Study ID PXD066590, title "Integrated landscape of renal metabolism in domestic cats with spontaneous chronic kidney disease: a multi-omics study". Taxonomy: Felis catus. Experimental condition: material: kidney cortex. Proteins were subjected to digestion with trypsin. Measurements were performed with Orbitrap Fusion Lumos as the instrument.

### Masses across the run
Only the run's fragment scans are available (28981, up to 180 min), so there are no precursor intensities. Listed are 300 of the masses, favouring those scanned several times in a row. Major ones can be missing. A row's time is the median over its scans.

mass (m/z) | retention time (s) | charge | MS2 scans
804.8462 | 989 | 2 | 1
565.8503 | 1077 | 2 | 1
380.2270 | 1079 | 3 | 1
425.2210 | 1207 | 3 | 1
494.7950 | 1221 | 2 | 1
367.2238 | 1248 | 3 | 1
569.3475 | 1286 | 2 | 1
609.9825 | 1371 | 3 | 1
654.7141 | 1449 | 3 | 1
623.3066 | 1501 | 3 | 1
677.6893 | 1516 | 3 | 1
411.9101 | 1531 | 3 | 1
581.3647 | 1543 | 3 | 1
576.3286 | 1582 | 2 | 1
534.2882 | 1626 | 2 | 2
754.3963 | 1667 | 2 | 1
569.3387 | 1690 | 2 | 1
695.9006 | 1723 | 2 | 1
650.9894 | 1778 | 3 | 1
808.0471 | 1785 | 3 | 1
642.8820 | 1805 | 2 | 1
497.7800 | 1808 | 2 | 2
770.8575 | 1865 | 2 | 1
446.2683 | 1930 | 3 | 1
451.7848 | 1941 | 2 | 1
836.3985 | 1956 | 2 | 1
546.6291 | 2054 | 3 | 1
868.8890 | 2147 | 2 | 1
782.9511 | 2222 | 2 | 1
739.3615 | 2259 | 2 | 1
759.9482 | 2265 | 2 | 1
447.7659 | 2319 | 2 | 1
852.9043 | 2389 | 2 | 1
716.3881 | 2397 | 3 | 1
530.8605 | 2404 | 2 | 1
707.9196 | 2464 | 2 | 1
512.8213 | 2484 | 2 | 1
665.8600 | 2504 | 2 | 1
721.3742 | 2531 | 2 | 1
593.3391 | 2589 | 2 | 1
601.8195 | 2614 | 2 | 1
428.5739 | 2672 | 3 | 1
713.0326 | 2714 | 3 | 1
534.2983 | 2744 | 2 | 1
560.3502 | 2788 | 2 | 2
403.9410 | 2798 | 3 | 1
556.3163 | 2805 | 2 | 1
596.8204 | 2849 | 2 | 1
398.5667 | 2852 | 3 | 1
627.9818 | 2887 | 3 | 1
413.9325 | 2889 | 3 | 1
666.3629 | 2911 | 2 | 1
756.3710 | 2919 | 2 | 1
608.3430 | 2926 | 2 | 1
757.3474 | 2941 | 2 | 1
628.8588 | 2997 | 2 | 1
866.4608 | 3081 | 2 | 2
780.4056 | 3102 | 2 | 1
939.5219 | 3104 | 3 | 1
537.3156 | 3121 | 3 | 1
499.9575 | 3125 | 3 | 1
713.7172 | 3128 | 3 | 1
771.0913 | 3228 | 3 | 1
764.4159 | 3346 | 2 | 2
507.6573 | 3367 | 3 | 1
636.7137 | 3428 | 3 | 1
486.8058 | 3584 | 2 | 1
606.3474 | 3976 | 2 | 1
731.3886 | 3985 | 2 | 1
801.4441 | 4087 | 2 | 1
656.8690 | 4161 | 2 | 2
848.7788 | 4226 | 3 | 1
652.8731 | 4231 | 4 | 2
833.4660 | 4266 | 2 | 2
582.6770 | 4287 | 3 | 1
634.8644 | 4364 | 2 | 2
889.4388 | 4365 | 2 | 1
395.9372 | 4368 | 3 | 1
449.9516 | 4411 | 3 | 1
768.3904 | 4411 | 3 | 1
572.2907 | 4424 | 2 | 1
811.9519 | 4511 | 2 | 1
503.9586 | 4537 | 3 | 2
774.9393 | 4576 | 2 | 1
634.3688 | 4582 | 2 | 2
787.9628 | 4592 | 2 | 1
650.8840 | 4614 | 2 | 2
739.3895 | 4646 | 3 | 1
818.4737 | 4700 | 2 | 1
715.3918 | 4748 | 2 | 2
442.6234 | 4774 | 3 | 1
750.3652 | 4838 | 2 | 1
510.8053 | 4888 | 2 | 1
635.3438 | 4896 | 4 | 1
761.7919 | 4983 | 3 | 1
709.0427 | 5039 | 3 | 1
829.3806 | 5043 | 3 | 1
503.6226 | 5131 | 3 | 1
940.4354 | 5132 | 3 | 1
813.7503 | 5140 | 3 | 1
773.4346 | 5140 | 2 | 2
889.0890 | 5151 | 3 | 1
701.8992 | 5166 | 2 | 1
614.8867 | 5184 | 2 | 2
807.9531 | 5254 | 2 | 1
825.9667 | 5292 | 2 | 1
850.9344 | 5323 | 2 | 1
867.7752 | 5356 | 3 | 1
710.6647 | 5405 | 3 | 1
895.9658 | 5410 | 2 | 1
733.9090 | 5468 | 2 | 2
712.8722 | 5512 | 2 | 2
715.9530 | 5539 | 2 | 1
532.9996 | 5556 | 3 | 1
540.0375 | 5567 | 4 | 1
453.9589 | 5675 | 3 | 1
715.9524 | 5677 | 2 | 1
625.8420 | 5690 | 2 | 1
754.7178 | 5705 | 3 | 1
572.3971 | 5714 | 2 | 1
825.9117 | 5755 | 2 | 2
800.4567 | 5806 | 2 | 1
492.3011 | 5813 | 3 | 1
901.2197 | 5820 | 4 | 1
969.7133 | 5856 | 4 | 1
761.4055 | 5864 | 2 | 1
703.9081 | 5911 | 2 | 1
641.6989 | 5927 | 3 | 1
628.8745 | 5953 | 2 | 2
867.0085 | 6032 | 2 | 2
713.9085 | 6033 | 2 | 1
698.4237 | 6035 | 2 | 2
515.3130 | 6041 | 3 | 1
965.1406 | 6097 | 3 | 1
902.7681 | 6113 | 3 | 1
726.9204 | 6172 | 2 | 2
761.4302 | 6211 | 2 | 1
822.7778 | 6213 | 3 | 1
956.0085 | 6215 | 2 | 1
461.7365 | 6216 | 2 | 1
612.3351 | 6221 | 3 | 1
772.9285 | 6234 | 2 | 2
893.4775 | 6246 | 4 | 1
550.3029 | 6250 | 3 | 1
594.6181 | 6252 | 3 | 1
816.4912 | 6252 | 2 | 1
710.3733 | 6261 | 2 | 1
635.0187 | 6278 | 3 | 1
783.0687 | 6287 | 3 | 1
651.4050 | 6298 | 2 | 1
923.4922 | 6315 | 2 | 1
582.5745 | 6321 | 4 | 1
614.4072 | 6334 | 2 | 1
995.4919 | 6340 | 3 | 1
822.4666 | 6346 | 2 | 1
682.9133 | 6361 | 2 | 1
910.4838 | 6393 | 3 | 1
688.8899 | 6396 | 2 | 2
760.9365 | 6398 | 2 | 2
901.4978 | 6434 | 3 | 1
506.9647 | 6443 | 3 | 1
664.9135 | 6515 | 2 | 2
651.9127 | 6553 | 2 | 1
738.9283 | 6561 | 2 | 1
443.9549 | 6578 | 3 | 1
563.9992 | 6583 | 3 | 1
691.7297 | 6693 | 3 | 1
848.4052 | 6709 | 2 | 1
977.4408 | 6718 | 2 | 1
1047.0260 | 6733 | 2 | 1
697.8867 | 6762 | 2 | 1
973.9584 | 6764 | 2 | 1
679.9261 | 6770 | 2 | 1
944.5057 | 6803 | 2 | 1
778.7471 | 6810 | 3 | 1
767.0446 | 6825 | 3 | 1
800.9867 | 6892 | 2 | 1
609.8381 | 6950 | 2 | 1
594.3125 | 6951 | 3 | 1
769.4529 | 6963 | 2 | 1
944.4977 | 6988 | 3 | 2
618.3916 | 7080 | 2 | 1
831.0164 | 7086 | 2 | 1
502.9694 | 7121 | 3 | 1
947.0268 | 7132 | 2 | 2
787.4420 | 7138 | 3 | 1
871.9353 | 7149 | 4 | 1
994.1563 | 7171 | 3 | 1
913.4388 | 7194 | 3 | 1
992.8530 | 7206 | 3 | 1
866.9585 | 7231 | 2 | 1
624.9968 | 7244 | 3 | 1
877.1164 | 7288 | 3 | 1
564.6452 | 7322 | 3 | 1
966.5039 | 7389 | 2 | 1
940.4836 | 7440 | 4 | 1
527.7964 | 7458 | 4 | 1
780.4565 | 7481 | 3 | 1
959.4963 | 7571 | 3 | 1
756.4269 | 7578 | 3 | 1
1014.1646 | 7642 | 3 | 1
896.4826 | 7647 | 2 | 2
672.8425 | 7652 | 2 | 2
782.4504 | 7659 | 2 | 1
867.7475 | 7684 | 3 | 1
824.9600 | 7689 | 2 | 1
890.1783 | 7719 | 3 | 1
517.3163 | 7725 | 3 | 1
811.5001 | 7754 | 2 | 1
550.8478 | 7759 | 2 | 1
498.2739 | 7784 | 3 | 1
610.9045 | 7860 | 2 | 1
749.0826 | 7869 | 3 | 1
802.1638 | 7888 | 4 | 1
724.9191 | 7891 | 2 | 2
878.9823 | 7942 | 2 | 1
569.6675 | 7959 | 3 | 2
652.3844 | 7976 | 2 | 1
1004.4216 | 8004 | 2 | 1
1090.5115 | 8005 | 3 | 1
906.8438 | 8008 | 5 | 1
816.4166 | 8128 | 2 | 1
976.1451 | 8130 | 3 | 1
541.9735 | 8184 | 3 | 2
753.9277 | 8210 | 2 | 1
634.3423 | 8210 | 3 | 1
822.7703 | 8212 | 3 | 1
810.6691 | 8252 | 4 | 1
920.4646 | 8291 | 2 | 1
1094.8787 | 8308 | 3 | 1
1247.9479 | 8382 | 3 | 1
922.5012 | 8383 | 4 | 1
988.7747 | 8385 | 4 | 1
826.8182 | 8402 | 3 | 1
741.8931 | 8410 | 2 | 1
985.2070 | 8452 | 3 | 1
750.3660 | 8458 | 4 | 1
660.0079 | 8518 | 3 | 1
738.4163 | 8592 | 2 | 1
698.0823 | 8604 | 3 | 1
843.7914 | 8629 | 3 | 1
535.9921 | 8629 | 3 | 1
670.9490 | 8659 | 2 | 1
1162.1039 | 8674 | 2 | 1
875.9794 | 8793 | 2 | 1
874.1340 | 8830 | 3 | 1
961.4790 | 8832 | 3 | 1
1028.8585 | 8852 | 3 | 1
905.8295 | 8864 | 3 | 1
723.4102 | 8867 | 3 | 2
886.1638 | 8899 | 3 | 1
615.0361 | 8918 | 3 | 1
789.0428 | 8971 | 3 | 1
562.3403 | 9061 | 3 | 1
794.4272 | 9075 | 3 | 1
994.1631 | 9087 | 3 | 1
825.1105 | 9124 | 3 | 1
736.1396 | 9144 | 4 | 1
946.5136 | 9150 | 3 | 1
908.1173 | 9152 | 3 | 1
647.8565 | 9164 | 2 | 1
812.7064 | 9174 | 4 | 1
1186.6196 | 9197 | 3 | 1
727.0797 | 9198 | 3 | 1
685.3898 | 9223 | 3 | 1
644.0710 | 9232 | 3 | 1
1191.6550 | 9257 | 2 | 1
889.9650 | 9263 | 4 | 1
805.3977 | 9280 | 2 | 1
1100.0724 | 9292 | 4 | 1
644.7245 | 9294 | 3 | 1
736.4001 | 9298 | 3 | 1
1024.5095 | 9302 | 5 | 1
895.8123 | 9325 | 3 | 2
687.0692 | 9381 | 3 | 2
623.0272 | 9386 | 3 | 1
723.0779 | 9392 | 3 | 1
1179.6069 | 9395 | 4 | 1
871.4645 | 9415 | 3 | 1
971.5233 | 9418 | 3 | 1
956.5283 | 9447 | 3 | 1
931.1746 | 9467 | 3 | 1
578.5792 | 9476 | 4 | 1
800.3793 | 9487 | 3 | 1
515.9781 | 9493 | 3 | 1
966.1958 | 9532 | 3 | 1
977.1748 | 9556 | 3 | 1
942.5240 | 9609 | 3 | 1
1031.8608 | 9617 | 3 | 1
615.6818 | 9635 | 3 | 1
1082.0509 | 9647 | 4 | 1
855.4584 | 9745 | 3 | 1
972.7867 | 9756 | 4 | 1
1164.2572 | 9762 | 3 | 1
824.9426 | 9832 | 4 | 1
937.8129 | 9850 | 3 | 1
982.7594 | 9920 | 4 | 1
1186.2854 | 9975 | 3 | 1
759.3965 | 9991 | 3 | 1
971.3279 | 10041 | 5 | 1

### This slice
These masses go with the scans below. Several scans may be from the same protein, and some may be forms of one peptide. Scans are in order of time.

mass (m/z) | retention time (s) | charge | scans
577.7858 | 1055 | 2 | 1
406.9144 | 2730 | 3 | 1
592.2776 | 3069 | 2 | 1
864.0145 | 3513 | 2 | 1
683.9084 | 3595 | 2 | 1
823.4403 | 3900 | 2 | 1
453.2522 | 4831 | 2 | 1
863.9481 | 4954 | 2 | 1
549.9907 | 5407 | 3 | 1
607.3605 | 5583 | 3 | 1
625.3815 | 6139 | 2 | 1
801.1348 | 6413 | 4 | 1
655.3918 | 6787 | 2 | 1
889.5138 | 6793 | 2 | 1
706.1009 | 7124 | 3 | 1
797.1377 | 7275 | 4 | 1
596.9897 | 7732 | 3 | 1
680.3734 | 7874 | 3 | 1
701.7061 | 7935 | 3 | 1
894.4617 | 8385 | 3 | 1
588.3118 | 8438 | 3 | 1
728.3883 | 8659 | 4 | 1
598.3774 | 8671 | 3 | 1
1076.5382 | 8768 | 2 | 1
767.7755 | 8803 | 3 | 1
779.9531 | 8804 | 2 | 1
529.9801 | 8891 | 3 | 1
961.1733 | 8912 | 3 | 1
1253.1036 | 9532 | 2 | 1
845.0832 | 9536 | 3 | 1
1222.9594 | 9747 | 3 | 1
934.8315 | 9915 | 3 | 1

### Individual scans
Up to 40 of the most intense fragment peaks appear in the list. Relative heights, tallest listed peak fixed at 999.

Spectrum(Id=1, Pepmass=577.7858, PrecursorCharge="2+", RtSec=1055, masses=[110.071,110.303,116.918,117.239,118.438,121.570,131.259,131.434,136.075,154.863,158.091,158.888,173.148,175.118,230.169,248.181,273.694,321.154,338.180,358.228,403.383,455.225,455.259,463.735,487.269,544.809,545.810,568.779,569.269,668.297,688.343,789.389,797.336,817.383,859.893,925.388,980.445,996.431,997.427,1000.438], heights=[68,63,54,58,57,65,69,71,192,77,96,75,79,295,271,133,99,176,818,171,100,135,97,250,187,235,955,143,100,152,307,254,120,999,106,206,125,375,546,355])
Hits:
1. [TMT6plex]-QESNEYR, probability 0.99
Protein: Vimentin (VIM, A0ABI7YXG4)
Fragment annotation:
ion	m/z
imm Y	136.075
y1-NH3	158.091
y1	175.118
whole tag	230.169
y2-NH3	321.154
y2	338.180
b1	358.228
b2	487.269
precursor-H2O^2	568.779
precursor-NH3^2	569.269
y5	668.297
b4	688.343
a5	789.389
y6	797.336
b5	817.383
b6	980.445

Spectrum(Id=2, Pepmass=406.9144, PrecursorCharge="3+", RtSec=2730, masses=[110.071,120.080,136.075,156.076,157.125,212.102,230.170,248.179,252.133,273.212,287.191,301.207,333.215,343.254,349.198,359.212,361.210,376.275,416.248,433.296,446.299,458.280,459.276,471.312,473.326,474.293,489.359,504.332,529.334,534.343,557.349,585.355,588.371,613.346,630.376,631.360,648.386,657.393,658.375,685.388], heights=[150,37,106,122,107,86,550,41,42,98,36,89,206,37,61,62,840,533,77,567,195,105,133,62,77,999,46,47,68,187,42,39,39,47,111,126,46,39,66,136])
Hits:
1. [TMT6plex]-MLPNTGK[TMT6plex], probability 0.99
Protein: Hydroxysteroid dehydrogenase-like protein 2 (HSDL2, A0ABI7WY11)
Fragment annotation:
ion	m/z
int(PN)	212.102
whole tag	230.170
a1	333.215
b1	361.210
y1	376.275
y2	433.296
a2	446.299
b2	474.293
y3	534.343
y4-H2O	630.376
y4-NH3	631.360
y4	648.386
a4	657.393
b4	685.388

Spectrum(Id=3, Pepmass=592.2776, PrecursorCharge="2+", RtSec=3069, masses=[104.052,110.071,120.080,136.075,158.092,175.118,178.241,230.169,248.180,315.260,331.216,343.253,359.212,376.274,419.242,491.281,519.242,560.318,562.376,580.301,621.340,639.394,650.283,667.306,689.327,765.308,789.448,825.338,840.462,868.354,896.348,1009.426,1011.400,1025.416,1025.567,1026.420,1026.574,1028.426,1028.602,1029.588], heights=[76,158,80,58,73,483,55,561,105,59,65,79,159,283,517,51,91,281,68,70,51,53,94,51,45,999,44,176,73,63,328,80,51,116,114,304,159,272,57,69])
Hits:
1. [TMT6plex]-EC[Carbamidomethyl]MDMLR, probability 0.99
Protein: glutaminase (GLS, A0ABI7ZHV7)
Fragment annotation:
ion	m/z
imm M	104.052
y1-NH3	158.092
y1	175.118
whole tag	230.169
a1	331.216
b1	359.212
y3	419.242
b2	519.242
b3	650.283
b4	765.308
y6	825.338
a5	868.354
b5	896.348
b6	1009.426

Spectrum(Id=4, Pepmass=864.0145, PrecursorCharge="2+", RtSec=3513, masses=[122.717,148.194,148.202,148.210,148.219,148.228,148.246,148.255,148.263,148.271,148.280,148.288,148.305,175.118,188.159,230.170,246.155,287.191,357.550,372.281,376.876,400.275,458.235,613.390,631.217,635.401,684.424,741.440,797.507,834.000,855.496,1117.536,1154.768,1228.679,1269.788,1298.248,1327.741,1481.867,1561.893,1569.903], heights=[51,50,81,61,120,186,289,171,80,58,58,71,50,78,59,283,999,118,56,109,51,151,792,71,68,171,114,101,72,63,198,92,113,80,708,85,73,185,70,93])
Hits:
1. [TMT6plex]-GIVNAIK[TMT6plex]DPDAR, probability 0.99
Protein: NADH dehydrogenase [ubiquinone] 1 alpha subcomplex subunit 9, mitochondrial (NDUFA9, A0ABI7ZGA4)
Fragment annotation:
ion	m/z
y1	175.118
whole tag	230.170
y2	246.155
b1	287.191
a2	372.281
b2	400.275
y4	458.235
b4	613.390
b8^2	635.401
b5	684.424
b10^2	741.440
b6	797.507
precursor-NH3^2	855.496
b7	1154.768
y9	1228.679
b8	1269.788
y10	1327.741
b10	1481.867

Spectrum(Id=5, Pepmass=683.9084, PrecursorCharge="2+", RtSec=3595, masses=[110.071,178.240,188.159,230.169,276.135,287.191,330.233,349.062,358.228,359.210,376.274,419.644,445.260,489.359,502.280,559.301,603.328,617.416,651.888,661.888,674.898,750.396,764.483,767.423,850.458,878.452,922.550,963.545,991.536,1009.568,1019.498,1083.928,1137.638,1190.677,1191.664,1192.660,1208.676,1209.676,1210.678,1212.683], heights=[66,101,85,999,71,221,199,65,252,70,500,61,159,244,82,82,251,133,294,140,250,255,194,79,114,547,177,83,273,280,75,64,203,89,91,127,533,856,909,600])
Hits:
1. [TMT6plex]-GASGTFQLK[TMT6plex], probability 0.99
Protein: Heterochromatin protein 1-binding protein 3 (HP1BP3, A0ABI8A7Z1)
Fragment annotation:
ion	m/z
whole tag	230.169
int(FQ)	276.135
b1	287.191
a2	330.233
b2	358.228
y1	376.274
b3	445.260
y2	489.359
b4	502.280
b5	603.328
y3	617.416
precursor-H2O^2	674.898
b6	750.396
y4	764.483
a7	850.458
b7	878.452
y6	922.550
a8	963.545
b8	991.536

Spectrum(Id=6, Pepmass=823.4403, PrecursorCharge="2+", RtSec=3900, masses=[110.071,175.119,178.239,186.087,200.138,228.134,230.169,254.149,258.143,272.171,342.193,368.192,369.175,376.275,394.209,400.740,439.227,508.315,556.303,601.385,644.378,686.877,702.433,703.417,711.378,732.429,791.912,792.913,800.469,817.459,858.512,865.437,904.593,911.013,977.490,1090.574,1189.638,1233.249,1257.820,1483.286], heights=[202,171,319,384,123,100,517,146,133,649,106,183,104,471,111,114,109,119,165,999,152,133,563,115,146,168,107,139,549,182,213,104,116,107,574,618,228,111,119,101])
Hits: unassigned

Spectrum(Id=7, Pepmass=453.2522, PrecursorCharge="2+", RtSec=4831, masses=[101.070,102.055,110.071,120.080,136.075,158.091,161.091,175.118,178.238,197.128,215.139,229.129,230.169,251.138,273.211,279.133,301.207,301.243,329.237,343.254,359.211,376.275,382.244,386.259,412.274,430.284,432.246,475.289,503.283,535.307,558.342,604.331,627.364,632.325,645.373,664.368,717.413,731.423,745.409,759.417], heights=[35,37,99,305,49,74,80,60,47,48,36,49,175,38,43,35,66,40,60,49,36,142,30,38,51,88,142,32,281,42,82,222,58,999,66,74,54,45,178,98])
Hits:
1. [TMT6plex]-AMAELAA, probability 0.90
Protein: Gelsolin (GSN, A0ABI7X3H6)
Fragment annotation:
ion	m/z
imm E	102.055
y2	161.091
whole tag	230.169
a1	273.211
b1	301.207
b2	432.246
a3	475.289
b3	503.283
a4	604.331
b4	632.325
a5	717.413
b5	745.409

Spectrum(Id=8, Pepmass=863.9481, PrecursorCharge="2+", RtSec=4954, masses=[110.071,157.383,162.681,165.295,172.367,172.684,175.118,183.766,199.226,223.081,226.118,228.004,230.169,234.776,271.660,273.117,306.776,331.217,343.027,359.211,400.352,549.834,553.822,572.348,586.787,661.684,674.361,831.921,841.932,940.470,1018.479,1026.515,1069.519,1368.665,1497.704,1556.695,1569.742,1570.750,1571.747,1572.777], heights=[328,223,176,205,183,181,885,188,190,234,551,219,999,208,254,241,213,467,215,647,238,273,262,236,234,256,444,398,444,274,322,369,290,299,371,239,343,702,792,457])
Hits:
1. [TMT6plex]-EWIEC[Carbamidomethyl]AHGIGGIR, probability 0.99
Protein: NADH dehydrogenase [ubiquinone] iron-sulfur protein 5 (NDUFS5, A0ABI8AEE7)
Fragment annotation:
ion	m/z
imm H	110.071
y1	175.118
whole tag	230.169
a1	331.217
b1	359.211
y6	572.348
y9	940.470
b6	1018.479
y10	1069.519
y12	1368.665

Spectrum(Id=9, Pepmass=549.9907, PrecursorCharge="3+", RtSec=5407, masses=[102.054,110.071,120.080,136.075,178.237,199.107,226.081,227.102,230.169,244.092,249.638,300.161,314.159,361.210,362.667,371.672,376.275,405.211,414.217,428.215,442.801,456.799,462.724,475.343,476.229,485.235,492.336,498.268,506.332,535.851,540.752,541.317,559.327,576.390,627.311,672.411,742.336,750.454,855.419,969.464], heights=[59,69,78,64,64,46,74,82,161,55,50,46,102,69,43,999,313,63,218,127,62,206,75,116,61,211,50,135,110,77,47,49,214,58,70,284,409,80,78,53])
Hits:
1. [TMT6plex]-DLTIPESSTVK[TMT6plex], probability 0.99
Protein: Cytokine-like nuclear factor N-PAC (GLYR1, A0ABI7WF81)
Fragment annotation:
ion	m/z
imm E	102.054
whole tag	230.169
y1	376.275
y2	475.343
b3-H2O	541.317
b3	559.327
y3	576.390
b4	672.411
y5	750.454

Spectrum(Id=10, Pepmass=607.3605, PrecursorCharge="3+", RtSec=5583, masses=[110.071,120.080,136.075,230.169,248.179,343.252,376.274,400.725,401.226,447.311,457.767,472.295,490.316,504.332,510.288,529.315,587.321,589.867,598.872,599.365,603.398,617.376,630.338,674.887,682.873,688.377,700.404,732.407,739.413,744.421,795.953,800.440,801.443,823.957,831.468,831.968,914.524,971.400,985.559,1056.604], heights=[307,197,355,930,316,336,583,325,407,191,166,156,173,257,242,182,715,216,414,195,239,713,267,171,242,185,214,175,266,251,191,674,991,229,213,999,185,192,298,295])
Hits:
1. [TMT6plex]-LEDIYRPTINK[TMT6plex], probability 0.99
Protein: WD repeat-containing protein 91 (WDR91, A0ABI7WWP8)
Fragment annotation:
ion	m/z
imm Y	136.075
whole tag	230.169
b1	343.252
y1	376.274
b2	472.295
y2	490.316
b6^2	510.288
b3	587.321
y3	603.398
y8^2	617.376
y9^2	674.887
b4	700.404
y10^2	739.413

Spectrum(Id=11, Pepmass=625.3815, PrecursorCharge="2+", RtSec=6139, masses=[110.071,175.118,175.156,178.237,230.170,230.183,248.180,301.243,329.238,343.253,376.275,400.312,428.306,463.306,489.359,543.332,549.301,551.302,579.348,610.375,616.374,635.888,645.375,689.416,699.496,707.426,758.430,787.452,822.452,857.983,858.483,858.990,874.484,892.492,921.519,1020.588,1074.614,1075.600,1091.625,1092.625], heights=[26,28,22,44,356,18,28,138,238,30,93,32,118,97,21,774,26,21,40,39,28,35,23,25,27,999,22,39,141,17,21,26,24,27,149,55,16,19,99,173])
Hits:
1. [TMT6plex]-VVDPFSK[TMT6plex], probability 0.99
Protein: Small ribosomal subunit protein eS1 (RPS3A, P61246)
Fragment annotation:
ion	m/z
whole tag	230.170
a1	301.243
b1	329.238
y1	376.275
a2	400.312
b2	428.306
y2	463.306
b3	543.332
y3	610.375
precursor-H2O^2	616.374
y4-H2O	689.416
y4	707.426
b5	787.452
y5	822.452
b6	874.484
y6	921.519

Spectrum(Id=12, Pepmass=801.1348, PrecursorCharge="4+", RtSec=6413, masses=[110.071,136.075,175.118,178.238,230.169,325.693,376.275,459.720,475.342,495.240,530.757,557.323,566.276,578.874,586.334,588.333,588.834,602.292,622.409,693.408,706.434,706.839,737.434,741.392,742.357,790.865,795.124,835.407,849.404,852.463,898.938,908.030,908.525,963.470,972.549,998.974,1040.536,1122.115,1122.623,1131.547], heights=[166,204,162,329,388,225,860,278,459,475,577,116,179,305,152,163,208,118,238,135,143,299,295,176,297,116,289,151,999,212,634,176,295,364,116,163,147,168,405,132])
Hits:
1. [TMT6plex]-GGNVGYGEPSHQADVVMSM[Oxidation]STDDFVK[TMT6plex], probability 0.55
2. [TMT6plex]-GGNVGYGEPSHQADVVM[Oxidation]SMSTDDFVK[TMT6plex], probability 0.30
Protein: Hydroxysteroid dehydrogenase-like protein 2 (HSDL2, A0ABI7WY11)
Fragment annotation, assuming the first:
ion	m/z
imm H	110.071
imm Y	136.075
whole tag	230.169
y1	376.275
y2	475.342
b4	557.323
y3	622.409
b12^2	706.839
y4	737.434
b13^2	742.357
b14-H2O^2	790.865
b15^2	849.404
y5	852.463
b16^2	898.938
b8	963.470
b18-H2O^2	998.974
y7	1040.536

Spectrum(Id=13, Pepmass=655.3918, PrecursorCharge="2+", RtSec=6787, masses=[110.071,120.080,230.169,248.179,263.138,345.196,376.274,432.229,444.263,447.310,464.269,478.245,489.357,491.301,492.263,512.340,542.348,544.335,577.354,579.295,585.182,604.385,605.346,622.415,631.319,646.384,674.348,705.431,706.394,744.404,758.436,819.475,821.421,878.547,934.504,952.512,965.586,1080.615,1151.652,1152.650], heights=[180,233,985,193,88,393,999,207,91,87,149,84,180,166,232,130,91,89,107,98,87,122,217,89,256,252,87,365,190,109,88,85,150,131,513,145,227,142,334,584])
Hits:
1. [TMT6plex]-DFITLDK[TMT6plex], probability 0.98
Protein: Torsin-1A-interacting protein 1 (TOR1AIP1, A0ABI7WCU7)
Fragment annotation:
ion	m/z
imm F	120.080
whole tag	230.169
b1	345.196
y1	376.274
a2	464.269
y2	491.301
b2	492.263
a3	577.354
y3	604.385
b3	605.346
precursor-H2O^2	646.384
y4	705.431
b4	706.394
b5	819.475
b6	934.504
y6	965.586

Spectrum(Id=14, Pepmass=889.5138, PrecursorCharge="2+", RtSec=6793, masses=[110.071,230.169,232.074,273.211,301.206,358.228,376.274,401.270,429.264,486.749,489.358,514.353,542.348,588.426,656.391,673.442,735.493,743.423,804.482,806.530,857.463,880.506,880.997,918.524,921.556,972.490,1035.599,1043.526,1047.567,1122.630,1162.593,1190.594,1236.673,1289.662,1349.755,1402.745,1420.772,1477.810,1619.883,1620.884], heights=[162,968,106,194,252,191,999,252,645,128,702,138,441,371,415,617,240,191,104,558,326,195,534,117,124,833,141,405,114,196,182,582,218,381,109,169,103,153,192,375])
Hits:
1. [TMT6plex]-AGALNSNDAFVLK[TMT6plex], probability 0.99
Protein: Gelsolin (GSN, A0ABI7X3H6)
Fragment annotation:
ion	m/z
whole tag	230.169
a1	273.211
b1	301.206
b2	358.228
y1	376.274
a3	401.270
b3	429.264
y2	489.358
a4	514.353
b4	542.348
y3	588.426
b5	656.391
y4	735.493
b6	743.423
y5	806.530
b7	857.463
precursor-H2O^2	880.506
precursor-NH3^2	880.997
y6	921.556
b8	972.490
y7	1035.599
b9	1043.526
y8	1122.630
a10	1162.593
b10	1190.594
y9	1236.673
b11	1289.662
y10	1349.755
b12	1402.745
y12	1477.810

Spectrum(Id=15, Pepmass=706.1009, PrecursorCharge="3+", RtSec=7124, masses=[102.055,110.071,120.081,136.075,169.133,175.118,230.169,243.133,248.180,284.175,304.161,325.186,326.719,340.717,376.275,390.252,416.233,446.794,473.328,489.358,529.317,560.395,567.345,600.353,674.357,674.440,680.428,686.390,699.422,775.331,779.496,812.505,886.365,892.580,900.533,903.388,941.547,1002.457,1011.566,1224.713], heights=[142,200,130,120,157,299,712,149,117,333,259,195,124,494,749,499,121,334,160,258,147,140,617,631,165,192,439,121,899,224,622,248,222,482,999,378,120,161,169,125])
Hits:
1. [TMT6plex]-ISHLVLPVQPENALK[TMT6plex], probability 0.99
Protein: Torsin-1A-interacting protein 1 (TOR1AIP1, A0ABI7WCU7)
Fragment annotation:
ion	m/z
imm E	102.055
imm H	110.071
whole tag	230.169
b3^2	284.175
int(PVQ)	325.186
b4^2	340.717
y1	376.275
b5^2	390.252
b6^2	446.794
y2	489.358
y3	560.395
b3	567.345
y4	674.440
b4	680.428
b5	779.496
b6	892.580
y6	900.533
y7-NH3	1011.566
y9	1224.713

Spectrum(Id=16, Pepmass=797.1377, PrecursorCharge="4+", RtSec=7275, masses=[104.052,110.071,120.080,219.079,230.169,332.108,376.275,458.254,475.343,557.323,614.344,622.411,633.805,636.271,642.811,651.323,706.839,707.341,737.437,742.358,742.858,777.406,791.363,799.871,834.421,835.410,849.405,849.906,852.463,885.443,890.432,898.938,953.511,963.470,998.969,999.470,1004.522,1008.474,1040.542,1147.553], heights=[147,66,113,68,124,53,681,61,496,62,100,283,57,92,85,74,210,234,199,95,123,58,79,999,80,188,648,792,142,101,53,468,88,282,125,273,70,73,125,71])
Hits:
1. [TMT6plex]-GGNVGYGEPSHQADVVMSMSTDDFVK[TMT6plex], probability 0.99
Protein: Hydroxysteroid dehydrogenase-like protein 2 (HSDL2, A0ABI7WY11)
Fragment annotation:
ion	m/z
imm M	104.052
imm H	110.071
imm F	120.080
int(MS)	219.079
whole tag	230.169
int(TDD)	332.108
y1	376.275
b3	458.254
y2	475.343
b4	557.323
b5	614.344
y3	622.411
b11-H2O^2	633.805
int(PSHQAD)	636.271
b11^2	642.811
b12^2	706.839
b12^2 isotope	707.341
y4	737.437
b13^2	742.358
b13^2 isotope	742.858
b6	777.406
b14-NH3^2	791.363
b14^2	799.871
b7	834.421
b15^2	849.405
b15^2 isotope	849.906
y5	852.463
b16-NH3^2	890.432
b16^2	898.938
y6	953.511
b8	963.470
b18-H2O^2	998.969
b18-NH3^2	999.470
y7	1040.542
b10	1147.553

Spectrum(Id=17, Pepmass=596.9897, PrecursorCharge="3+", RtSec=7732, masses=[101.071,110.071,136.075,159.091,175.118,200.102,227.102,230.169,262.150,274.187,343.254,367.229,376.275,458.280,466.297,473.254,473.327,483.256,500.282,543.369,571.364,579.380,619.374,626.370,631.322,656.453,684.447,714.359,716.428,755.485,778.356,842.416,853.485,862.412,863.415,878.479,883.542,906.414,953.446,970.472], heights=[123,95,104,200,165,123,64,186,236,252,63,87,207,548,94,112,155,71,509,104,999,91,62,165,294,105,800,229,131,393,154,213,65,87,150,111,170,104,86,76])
Hits:
1. [TMT6plex]-LDLIAQQM[Oxidation]MPEVR, probability 0.95
Protein: ATPase H+ transporting V1 subunit E1 (ATP6V1E1, A0ABI7Z0R8)
Fragment annotation:
ion	m/z
imm Q	101.071
y1	175.118
int(AQ)	200.102
int(PE)	227.102
whole tag	230.169
y2	274.187
b1	343.254
b2	458.280
y4-NH3	483.256
y4	500.282
a3	543.369
b3	571.364
y5	631.322
a4	656.453
b4	684.447
y6-CH4SO	714.359
b5	755.485
y6	778.356
y7-CH4SO	842.416
b6	883.542
y7	906.414
y8-CH4SO	970.472

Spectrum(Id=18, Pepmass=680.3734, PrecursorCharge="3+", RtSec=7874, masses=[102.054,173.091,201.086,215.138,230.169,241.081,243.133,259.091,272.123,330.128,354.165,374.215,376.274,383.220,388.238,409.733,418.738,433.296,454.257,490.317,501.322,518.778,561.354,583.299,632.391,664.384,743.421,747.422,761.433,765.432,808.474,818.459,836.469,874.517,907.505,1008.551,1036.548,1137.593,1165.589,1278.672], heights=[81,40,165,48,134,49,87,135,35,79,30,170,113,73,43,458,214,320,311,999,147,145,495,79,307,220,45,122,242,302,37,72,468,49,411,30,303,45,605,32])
Hits:
1. [TMT6plex]-GTIYTAAEEIEAAGGK[TMT6plex], probability 0.99
Protein: Hydroxysteroid dehydrogenase-like protein 2 (HSDL2, A0ABI7WY11)
Fragment annotation:
ion	m/z
imm E	102.054
int(TA)	173.091
int(AE)	201.086
int(TI)	215.138
whole tag	230.169
int(EE-H2O)	241.081
int(EI)	243.133
int(EE)	259.091
int(AAE)	272.123
int(AEE)	330.128
y1	376.274
b2	388.238
y2	433.296
y3	490.317
b3	501.322
y4	561.354
y5	632.391
b4	664.384
y6-H2O	743.421
b5-H2O	747.422
y6	761.433
b5	765.432
a6	808.474
b6-H2O	818.459
b6	836.469
y7	874.517
b7	907.505
a8	1008.551
b8	1036.548
a9	1137.593
b9	1165.589
b10	1278.672

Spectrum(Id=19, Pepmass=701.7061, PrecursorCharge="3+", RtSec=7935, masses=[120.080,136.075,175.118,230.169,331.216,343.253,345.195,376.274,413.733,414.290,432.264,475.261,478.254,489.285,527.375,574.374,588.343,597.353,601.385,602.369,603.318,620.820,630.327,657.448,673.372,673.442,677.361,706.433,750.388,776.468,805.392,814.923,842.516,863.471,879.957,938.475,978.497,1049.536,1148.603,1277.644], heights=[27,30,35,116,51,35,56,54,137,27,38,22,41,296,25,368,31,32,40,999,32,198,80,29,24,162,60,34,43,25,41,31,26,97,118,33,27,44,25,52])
Hits:
1. [TMT6plex]-DLRPDEVADLFQATQR, probability 0.99
Protein: Bis(5'-adenosyl)-triphosphatase (C20orf27, A0ABI7Y9K6)
Fragment annotation:
ion	m/z
imm F	120.080
y1	175.118
whole tag	230.169
b1	345.195
b5^2	413.733
y4	475.261
b6^2	478.254
b3-NH3	597.353
y5	603.318
b9^2	620.820
b10^2	677.361
y6	750.388
b12^2	814.923
y7	863.471
y15^2	879.957
b6-NH3	938.475
y8	978.497
y9	1049.536
y10	1148.603
y11	1277.644

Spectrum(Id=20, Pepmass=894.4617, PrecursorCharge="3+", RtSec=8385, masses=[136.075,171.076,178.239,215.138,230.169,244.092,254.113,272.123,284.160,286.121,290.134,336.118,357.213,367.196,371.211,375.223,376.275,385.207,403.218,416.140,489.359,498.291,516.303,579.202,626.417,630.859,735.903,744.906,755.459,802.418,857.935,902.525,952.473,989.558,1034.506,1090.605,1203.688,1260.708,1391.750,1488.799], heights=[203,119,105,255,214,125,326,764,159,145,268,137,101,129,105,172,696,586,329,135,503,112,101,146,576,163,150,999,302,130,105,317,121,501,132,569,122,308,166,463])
Hits:
1. TSTLIVYGDQDPMGLTSFEHLK[TMT6plex], probability 0.99
Protein: Putative protein-lysine deacylase ABHD14B (ABHD14B, A0ABI8A1N4)
Fragment annotation:
ion	m/z
imm Y	136.075
b2-H2O	171.076
int(TL)	215.138
whole tag	230.169
int(DQ)	244.092
b3-H2O	272.123
int(PMG)	286.121
b3	290.134
int(YGD)	336.118
a4	375.223
y1	376.275
b4-H2O	385.207
b4	403.218
int(GDQD)	416.140
y2	489.359
b5-H2O	498.291
b5	516.303
y3	626.417
y9^2	630.859
y11-H2O^2	735.903
y11^2	744.906
y4	755.459
y12^2	802.418
y13-NH3^2	857.935
y5	902.525
y15^2	952.473
y6	989.558
y7	1090.605
y8	1203.688
y9	1260.708
y10	1391.750
y11	1488.799

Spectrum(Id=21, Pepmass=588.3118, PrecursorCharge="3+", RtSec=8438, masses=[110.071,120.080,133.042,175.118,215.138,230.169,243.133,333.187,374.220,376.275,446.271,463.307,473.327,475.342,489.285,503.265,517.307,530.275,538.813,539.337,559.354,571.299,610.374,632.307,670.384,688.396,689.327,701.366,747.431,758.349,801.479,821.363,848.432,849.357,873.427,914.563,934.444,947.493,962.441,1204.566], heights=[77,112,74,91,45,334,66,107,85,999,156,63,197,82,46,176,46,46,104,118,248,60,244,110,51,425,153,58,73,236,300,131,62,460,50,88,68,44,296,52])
Hits:
1. [TMT6plex]-GTDEGC[Carbamidomethyl]LIEILASR, probability 0.99
Protein: Annexin (ANXA5, A0ABI7ZFW7)
Fragment annotation:
ion	m/z
imm C(cam)	133.042
y1	175.118
int(IE-CO)	215.138
whole tag	230.169
int(IE)	243.133
y3	333.187
y4	446.271
b3	503.265
y5	559.354
b4	632.307
y6-H2O	670.384
y6	688.396
b5	689.327
y7	801.479
a6	821.363
b6	849.357
y8	914.563
a7	934.444
b7	962.441
b9	1204.566

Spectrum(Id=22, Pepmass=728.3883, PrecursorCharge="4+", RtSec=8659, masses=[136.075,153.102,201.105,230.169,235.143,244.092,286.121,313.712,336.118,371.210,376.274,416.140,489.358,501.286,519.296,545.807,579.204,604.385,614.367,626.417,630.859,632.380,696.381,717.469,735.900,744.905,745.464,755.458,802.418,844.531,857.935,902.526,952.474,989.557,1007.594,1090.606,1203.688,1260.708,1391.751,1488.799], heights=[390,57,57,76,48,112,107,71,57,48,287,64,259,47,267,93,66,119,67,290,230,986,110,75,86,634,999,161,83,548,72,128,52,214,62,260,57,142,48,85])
Compared with scan 20, the neutral mass is about 229.16 Da heavier. Shared peaks include scan 20's y8, y9, y9^2, y10, y11, y11^2, y12^2 and y15^2. Shifted by that mass: that scan's b3 to 519.296, b4 to 632.380, b5 to 745.464.
Hits:
1. [TMT6plex]-TSTLIVYGDQDPMGLTSFEHLK[TMT6plex], probability 0.99
Protein: Putative protein-lysine deacylase ABHD14B (ABHD14B, A0ABI8A1N4)
Fragment annotation:
ion	m/z
imm Y	136.075
whole tag	230.169
int(DQ)	244.092
int(PMG)	286.121
y3^2	313.712
int(YGD)	336.118
y1	376.274
int(GDQD)	416.140
y2	489.358
b3-H2O	501.286
b3	519.296
y7^2	545.807
a4	604.385
b4-H2O	614.367
y3	626.417
y9^2	630.859
b4	632.380
y10^2	696.381
a5	717.469
y11-H2O^2	735.900
y11^2	744.905
b5	745.464
y4	755.458
y12^2	802.418
b6	844.531
y13-NH3^2	857.935
y5	902.526
y15^2	952.474
y6	989.557
b7	1007.594
y7	1090.606
y8	1203.688
y9	1260.708
y10	1391.751
y11	1488.799

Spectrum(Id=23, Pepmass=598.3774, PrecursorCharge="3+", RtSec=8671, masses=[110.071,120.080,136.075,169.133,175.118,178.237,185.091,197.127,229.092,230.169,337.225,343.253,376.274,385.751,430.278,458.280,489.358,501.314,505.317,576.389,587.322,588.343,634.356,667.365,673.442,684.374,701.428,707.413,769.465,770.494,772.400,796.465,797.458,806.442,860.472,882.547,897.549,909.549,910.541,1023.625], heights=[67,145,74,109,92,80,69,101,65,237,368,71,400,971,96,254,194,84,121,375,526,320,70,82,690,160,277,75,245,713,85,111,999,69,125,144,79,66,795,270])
Hits:
1. [TMT6plex]-IDEPILLPPSIK[TMT6plex], probability 0.99
Protein: PPM-type phosphatase domain-containing protein (PPM1K, A0ABI7ZDR5)
Fragment annotation:
ion	m/z
int(PS)	185.091
whole tag	230.169
y4^2	337.225
b1	343.253
y1	376.274
y5^2	385.751
b2	458.280
y2	489.358
y3	576.389
b3	587.322
y4	673.442
b4	684.374
a5	769.465
y5	770.494
b5	797.458
a6	882.547
b6	910.541
b7	1023.625

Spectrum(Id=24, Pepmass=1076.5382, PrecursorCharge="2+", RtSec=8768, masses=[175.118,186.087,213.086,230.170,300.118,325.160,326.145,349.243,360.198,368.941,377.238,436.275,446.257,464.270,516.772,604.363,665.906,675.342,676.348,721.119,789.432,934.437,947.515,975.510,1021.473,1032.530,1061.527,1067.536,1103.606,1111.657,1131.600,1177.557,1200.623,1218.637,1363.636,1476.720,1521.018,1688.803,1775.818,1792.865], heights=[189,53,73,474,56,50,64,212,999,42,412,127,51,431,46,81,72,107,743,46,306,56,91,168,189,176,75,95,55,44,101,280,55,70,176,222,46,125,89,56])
Hits:
1. [TMT6plex]-FSPDLWGVSVC[Carbamidomethyl]TVDGQR, probability 0.99
Protein: glutaminase (GLS, A0ABI7ZHV7)
Fragment annotation:
ion	m/z
y1	175.118
int(GQ)	186.087
int(PD)	213.086
whole tag	230.170
int(SPD)	300.118
a1	349.243
y3	360.198
b1	377.238
a2	436.275
b2-H2O	446.257
b2	464.270
y6	675.342
b4	676.348
b5	789.432
y8	934.437
a6	947.515
b6	975.510
y9	1021.473
b7	1032.530
precursor-H2O^2	1067.536
a8	1103.606
b8	1131.600
y11	1177.557
b9-H2O	1200.623
b9	1218.637
y12	1363.636
y13	1476.720
y15	1688.803
y16	1775.818
b14	1792.865

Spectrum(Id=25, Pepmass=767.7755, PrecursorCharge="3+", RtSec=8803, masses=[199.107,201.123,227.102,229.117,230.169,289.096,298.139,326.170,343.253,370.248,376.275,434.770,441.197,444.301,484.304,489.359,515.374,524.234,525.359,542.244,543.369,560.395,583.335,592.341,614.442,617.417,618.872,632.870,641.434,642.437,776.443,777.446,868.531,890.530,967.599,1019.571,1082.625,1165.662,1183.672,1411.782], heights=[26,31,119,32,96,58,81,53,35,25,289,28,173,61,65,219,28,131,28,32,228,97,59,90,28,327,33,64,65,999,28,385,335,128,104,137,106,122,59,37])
Hits: no confident match

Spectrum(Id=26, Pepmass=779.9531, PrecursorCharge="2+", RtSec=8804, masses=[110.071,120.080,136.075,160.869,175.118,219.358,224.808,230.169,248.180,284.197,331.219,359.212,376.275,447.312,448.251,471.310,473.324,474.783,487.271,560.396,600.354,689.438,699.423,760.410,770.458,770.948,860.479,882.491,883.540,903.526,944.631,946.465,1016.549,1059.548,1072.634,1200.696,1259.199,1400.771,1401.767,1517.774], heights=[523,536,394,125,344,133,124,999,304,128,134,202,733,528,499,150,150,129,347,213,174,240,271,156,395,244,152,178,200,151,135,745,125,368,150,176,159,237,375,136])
Hits:
1. [TMT6plex]-EQIVALLDSVSR, probability 0.99
Protein: Caspase-3 (CASP3, Q8MJU1)
Fragment annotation:
ion	m/z
y1	175.118
whole tag	230.169
int(IVA)	284.197
a1	331.219
b1	359.212
y4	448.251
b2	487.271
b3	600.354
b4	699.423
b5	770.458
precursor-H2O^2	770.948
y8	860.479
b6	883.540
y10	1072.634
y11	1200.696

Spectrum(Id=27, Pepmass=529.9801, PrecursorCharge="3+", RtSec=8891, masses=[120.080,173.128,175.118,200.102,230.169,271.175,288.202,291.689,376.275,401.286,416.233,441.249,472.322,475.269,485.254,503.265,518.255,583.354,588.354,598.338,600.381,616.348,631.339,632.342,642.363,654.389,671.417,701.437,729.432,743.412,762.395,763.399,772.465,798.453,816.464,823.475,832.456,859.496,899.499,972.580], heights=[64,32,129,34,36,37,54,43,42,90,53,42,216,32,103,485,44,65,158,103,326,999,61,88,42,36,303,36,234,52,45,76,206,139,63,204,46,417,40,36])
Hits:
1. [TMT6plex]-DASLLSTAQALLR, probability 0.99
Protein: NAD(+) diphosphatase (NUDT13, A0ABI7ZQ66)
Fragment annotation:
ion	m/z
y1	175.118
int(AQ)	200.102
whole tag	230.169
y2-NH3	271.175
y2	288.202
y3	401.286
b2	416.233
y4	472.322
a3	475.269
b3-H2O	485.254
b3	503.265
y5-NH3	583.354
a4	588.354
b4-H2O	598.338
y5	600.381
b4	616.348
y6-NH3	654.389
y6	671.417
a5	701.437
b5	729.432
y7	772.465
b6-H2O	798.453
b6	816.464
y8	859.496
b7-H2O	899.499
y9	972.580

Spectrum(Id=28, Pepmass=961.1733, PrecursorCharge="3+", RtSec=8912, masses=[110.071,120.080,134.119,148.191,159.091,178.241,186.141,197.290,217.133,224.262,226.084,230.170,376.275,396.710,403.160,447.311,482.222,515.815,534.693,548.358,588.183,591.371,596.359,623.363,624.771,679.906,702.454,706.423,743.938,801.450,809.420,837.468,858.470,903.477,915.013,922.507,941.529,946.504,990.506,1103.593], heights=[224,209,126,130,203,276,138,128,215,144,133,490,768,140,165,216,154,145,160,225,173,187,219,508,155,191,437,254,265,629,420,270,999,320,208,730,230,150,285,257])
Hits:
1. [TMT6plex]-VSEYTLPADATGPFVLSGYSGYK[TMT6plex] picked at isotope +1, probability 0.90
Protein: WD repeat-containing protein 91 (WDR91, A0ABI7WWP8)
Fragment annotation:
ion	m/z
imm F	120.080
whole tag	230.170
y1	376.275
y3	596.359
b5	809.420
y6	903.477
b6	922.507
y7	990.506
y8	1103.593

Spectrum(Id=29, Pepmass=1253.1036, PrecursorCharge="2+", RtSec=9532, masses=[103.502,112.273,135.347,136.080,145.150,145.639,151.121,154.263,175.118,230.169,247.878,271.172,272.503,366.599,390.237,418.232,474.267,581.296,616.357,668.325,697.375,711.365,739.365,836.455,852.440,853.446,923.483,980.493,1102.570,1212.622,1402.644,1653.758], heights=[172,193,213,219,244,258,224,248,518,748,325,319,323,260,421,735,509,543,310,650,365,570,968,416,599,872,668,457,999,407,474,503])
Hits:
1. [TMT6plex]-GMYSALAGFC[Carbamidomethyl]DIGESLEEAVR picked at isotope +1, probability 0.99
Protein: NAD(+) diphosphatase (NUDT13, A0ABI7ZQ66)
Fragment annotation:
ion	m/z
y1	175.118
whole tag	230.169
a2	390.237
b2	418.232
y4	474.267
b3	581.296
b4	668.325
a5	711.365
b5	739.365
b6	852.440
b6 isotope	853.446
b7	923.483
b8	980.493
y10	1102.570
b11	1402.644

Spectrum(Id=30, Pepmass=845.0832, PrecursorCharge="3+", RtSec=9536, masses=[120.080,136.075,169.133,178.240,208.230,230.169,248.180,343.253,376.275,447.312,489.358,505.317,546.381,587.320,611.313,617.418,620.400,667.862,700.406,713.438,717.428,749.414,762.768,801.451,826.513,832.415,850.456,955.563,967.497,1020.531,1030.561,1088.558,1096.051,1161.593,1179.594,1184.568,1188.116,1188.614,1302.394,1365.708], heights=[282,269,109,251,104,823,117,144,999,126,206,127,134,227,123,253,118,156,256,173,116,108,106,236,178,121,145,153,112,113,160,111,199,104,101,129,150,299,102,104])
Hits:
1. [TMT6plex]-IEDLTTQMFN[Deamidated]MEDDMLK[TMT6plex], probability 0.50
2. [TMT6plex]-IEDLTTQMFNMEDDMLK[TMT6plex] picked at isotope +1, probability 0.40
Protein: IKBKB interacting protein (IKBIP, A0ABI7Z4U2)
Fragment annotation, assuming the first:
ion	m/z
imm F	120.080
whole tag	230.169
b1	343.253
y1	376.275
y2	489.358
b3	587.320
y3	620.400
b4	700.406
b5	801.451
y5	850.456
b7	1030.561
b8	1161.593

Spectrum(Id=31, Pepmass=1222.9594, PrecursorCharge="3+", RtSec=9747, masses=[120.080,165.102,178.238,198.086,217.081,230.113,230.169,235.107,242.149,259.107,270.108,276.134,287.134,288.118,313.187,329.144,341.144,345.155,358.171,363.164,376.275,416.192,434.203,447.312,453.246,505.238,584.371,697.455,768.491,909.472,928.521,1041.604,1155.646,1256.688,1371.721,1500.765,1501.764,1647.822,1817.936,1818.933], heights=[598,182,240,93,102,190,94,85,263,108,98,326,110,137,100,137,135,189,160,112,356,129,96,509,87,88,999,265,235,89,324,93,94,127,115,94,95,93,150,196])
Hits:
1. FQSAAIGALQEASEAYLVGLFEDTNLC[Carbamidomethyl]AIHAK[TMT6plex], probability 0.99
Protein: a variant or close relative of Core Histone H2A/H2B/H3 domain-containing protein (A0ABI7YTW4)
Fragment annotation:
ion	m/z
imm F	120.080
int(SE)	217.081
int(SAA)	230.113
whole tag	230.169
int(AY)	235.107
int(LQ)	242.149
b2-NH3	259.107
int(EAS-H2O)	270.108
b2	276.134
int(QSA)	287.134
int(EAS)	288.118
int(ALQ)	313.187
int(QEA)	329.144
b3-H2O	345.155
int(QSAA)	358.171
b3	363.164
y1	376.275
b4-H2O	416.192
b4	434.203
y2	447.312
b5	505.238
y3	584.371
y4	697.455
y5	768.491
y14^2	909.472
y6	928.521
y7	1041.604
y8	1155.646
y9	1256.688
y10	1371.721
y11	1500.765
y11 isotope	1501.764
y12	1647.822
y14	1817.936
y14 isotope	1818.933

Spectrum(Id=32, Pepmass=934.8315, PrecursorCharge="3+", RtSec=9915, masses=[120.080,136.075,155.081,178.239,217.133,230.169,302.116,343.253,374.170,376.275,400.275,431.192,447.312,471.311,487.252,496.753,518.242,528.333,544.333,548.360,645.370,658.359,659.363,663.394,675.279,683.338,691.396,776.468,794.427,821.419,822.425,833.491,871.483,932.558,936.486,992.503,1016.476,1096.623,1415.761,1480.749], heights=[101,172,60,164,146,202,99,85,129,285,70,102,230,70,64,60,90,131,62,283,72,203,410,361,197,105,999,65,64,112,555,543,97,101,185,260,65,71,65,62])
Hits: no confident match

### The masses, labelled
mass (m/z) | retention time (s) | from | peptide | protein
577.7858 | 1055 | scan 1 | [TMT6plex]-QESNEYR | VIM
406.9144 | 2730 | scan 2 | [TMT6plex]-MLPNTGK[TMT6plex] | HSDL2
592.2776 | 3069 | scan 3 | [TMT6plex]-EC[Carbamidomethyl]MDMLR | GLS
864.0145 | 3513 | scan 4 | [TMT6plex]-GIVNAIK[TMT6plex]DPDAR | NDUFA9
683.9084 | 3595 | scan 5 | [TMT6plex]-GASGTFQLK[TMT6plex] | HP1BP3
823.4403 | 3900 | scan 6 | unassigned | -
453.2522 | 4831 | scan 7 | [TMT6plex]-AMAELAA | GSN
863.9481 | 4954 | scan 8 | [TMT6plex]-EWIEC[Carbamidomethyl]AHGIGGIR | NDUFS5
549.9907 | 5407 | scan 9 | [TMT6plex]-DLTIPESSTVK[TMT6plex] | GLYR1
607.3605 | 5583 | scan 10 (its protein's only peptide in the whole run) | [TMT6plex]-LEDIYRPTINK[TMT6plex] | WDR91 (rests on one peptide)
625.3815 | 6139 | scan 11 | [TMT6plex]-VVDPFSK[TMT6plex] | RPS3A
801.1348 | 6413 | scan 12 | [TMT6plex]-GGNVGYGEPSHQADVVMSM[Oxidation]STDDFVK[TMT6plex] (site uncertain) | HSDL2
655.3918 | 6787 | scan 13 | [TMT6plex]-DFITLDK[TMT6plex] | TOR1AIP1
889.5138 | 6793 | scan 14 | [TMT6plex]-AGALNSNDAFVLK[TMT6plex] | GSN
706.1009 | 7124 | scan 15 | [TMT6plex]-ISHLVLPVQPENALK[TMT6plex] | TOR1AIP1
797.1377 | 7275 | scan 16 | [TMT6plex]-GGNVGYGEPSHQADVVMSMSTDDFVK[TMT6plex] | HSDL2
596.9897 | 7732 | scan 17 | [TMT6plex]-LDLIAQQM[Oxidation]MPEVR | ATP6V1E1
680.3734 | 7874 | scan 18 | [TMT6plex]-GTIYTAAEEIEAAGGK[TMT6plex] | HSDL2
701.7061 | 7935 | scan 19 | [TMT6plex]-DLRPDEVADLFQATQR | C20orf27
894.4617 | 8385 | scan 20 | TSTLIVYGDQDPMGLTSFEHLK[TMT6plex] | ABHD14B
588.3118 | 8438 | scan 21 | [TMT6plex]-GTDEGC[Carbamidomethyl]LIEILASR | ANXA5
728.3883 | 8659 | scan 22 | [TMT6plex]-TSTLIVYGDQDPMGLTSFEHLK[TMT6plex] | ABHD14B
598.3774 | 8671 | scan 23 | [TMT6plex]-IDEPILLPPSIK[TMT6plex] | PPM1K
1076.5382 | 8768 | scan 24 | [TMT6plex]-FSPDLWGVSVC[Carbamidomethyl]TVDGQR | GLS
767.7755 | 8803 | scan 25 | unassigned | -
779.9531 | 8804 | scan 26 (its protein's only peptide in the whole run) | [TMT6plex]-EQIVALLDSVSR | CASP3 (rests on one peptide)
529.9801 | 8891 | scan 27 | [TMT6plex]-DASLLSTAQALLR | NUDT13
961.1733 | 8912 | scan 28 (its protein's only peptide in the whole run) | [TMT6plex]-VSEYTLPADATGPFVLSGYSGYK[TMT6plex] picked at isotope +1 | WDR91 (rests on one peptide)
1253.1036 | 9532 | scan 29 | [TMT6plex]-GMYSALAGFC[Carbamidomethyl]DIGESLEEAVR picked at isotope +1 | NUDT13
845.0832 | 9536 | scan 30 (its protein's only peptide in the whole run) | [TMT6plex]-IEDLTTQMFN[Deamidated]MEDDMLK[TMT6plex] (uncertain) | IKBIP (rests on one peptide)
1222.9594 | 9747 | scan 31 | FQSAAIGALQEASEAYLVGLFEDTNLC[Carbamidomethyl]AIHAK[TMT6plex] | a variant or close relative of Core Histone H2A/H2B/H3 domain-containing protein (A0ABI7YTW4)
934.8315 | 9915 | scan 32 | unassigned | -

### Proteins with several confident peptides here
- Scans 2, 12, 16 and 18: 3 peptides of Hydroxysteroid dehydrogenase-like protein 2 (HSDL2, A0ABI7WY11). These scans cover residues 1-7, 52-67 and 353-378 of its 418 residues.
- Scans 3 and 24: 2 peptides of glutaminase (GLS, A0ABI7ZHV7). These scans cover residues 180-186 and 259-275 of its 672 residues.
- Scans 7 and 14: 2 peptides of Gelsolin (GSN, A0ABI7X3H6). These scans cover residues 594-606 and 785-791 of its 791 residues.
- Scans 10 and 28: 2 peptides of WD repeat-containing protein 91 (WDR91, A0ABI7WWP8). These scans cover residues 76-86 and 639-661 of its 746 residues.
- Scans 13 and 15: 2 peptides of Torsin-1A-interacting protein 1 (TOR1AIP1, A0ABI7WCU7). These scans cover residues 284-290 and 595-609 of its 614 residues.
- Scans 27 and 29: 2 peptides of NAD(+) diphosphatase (NUDT13, A0ABI7ZQ66). These scans cover residues 149-161 and 223-243 of its 350 residues.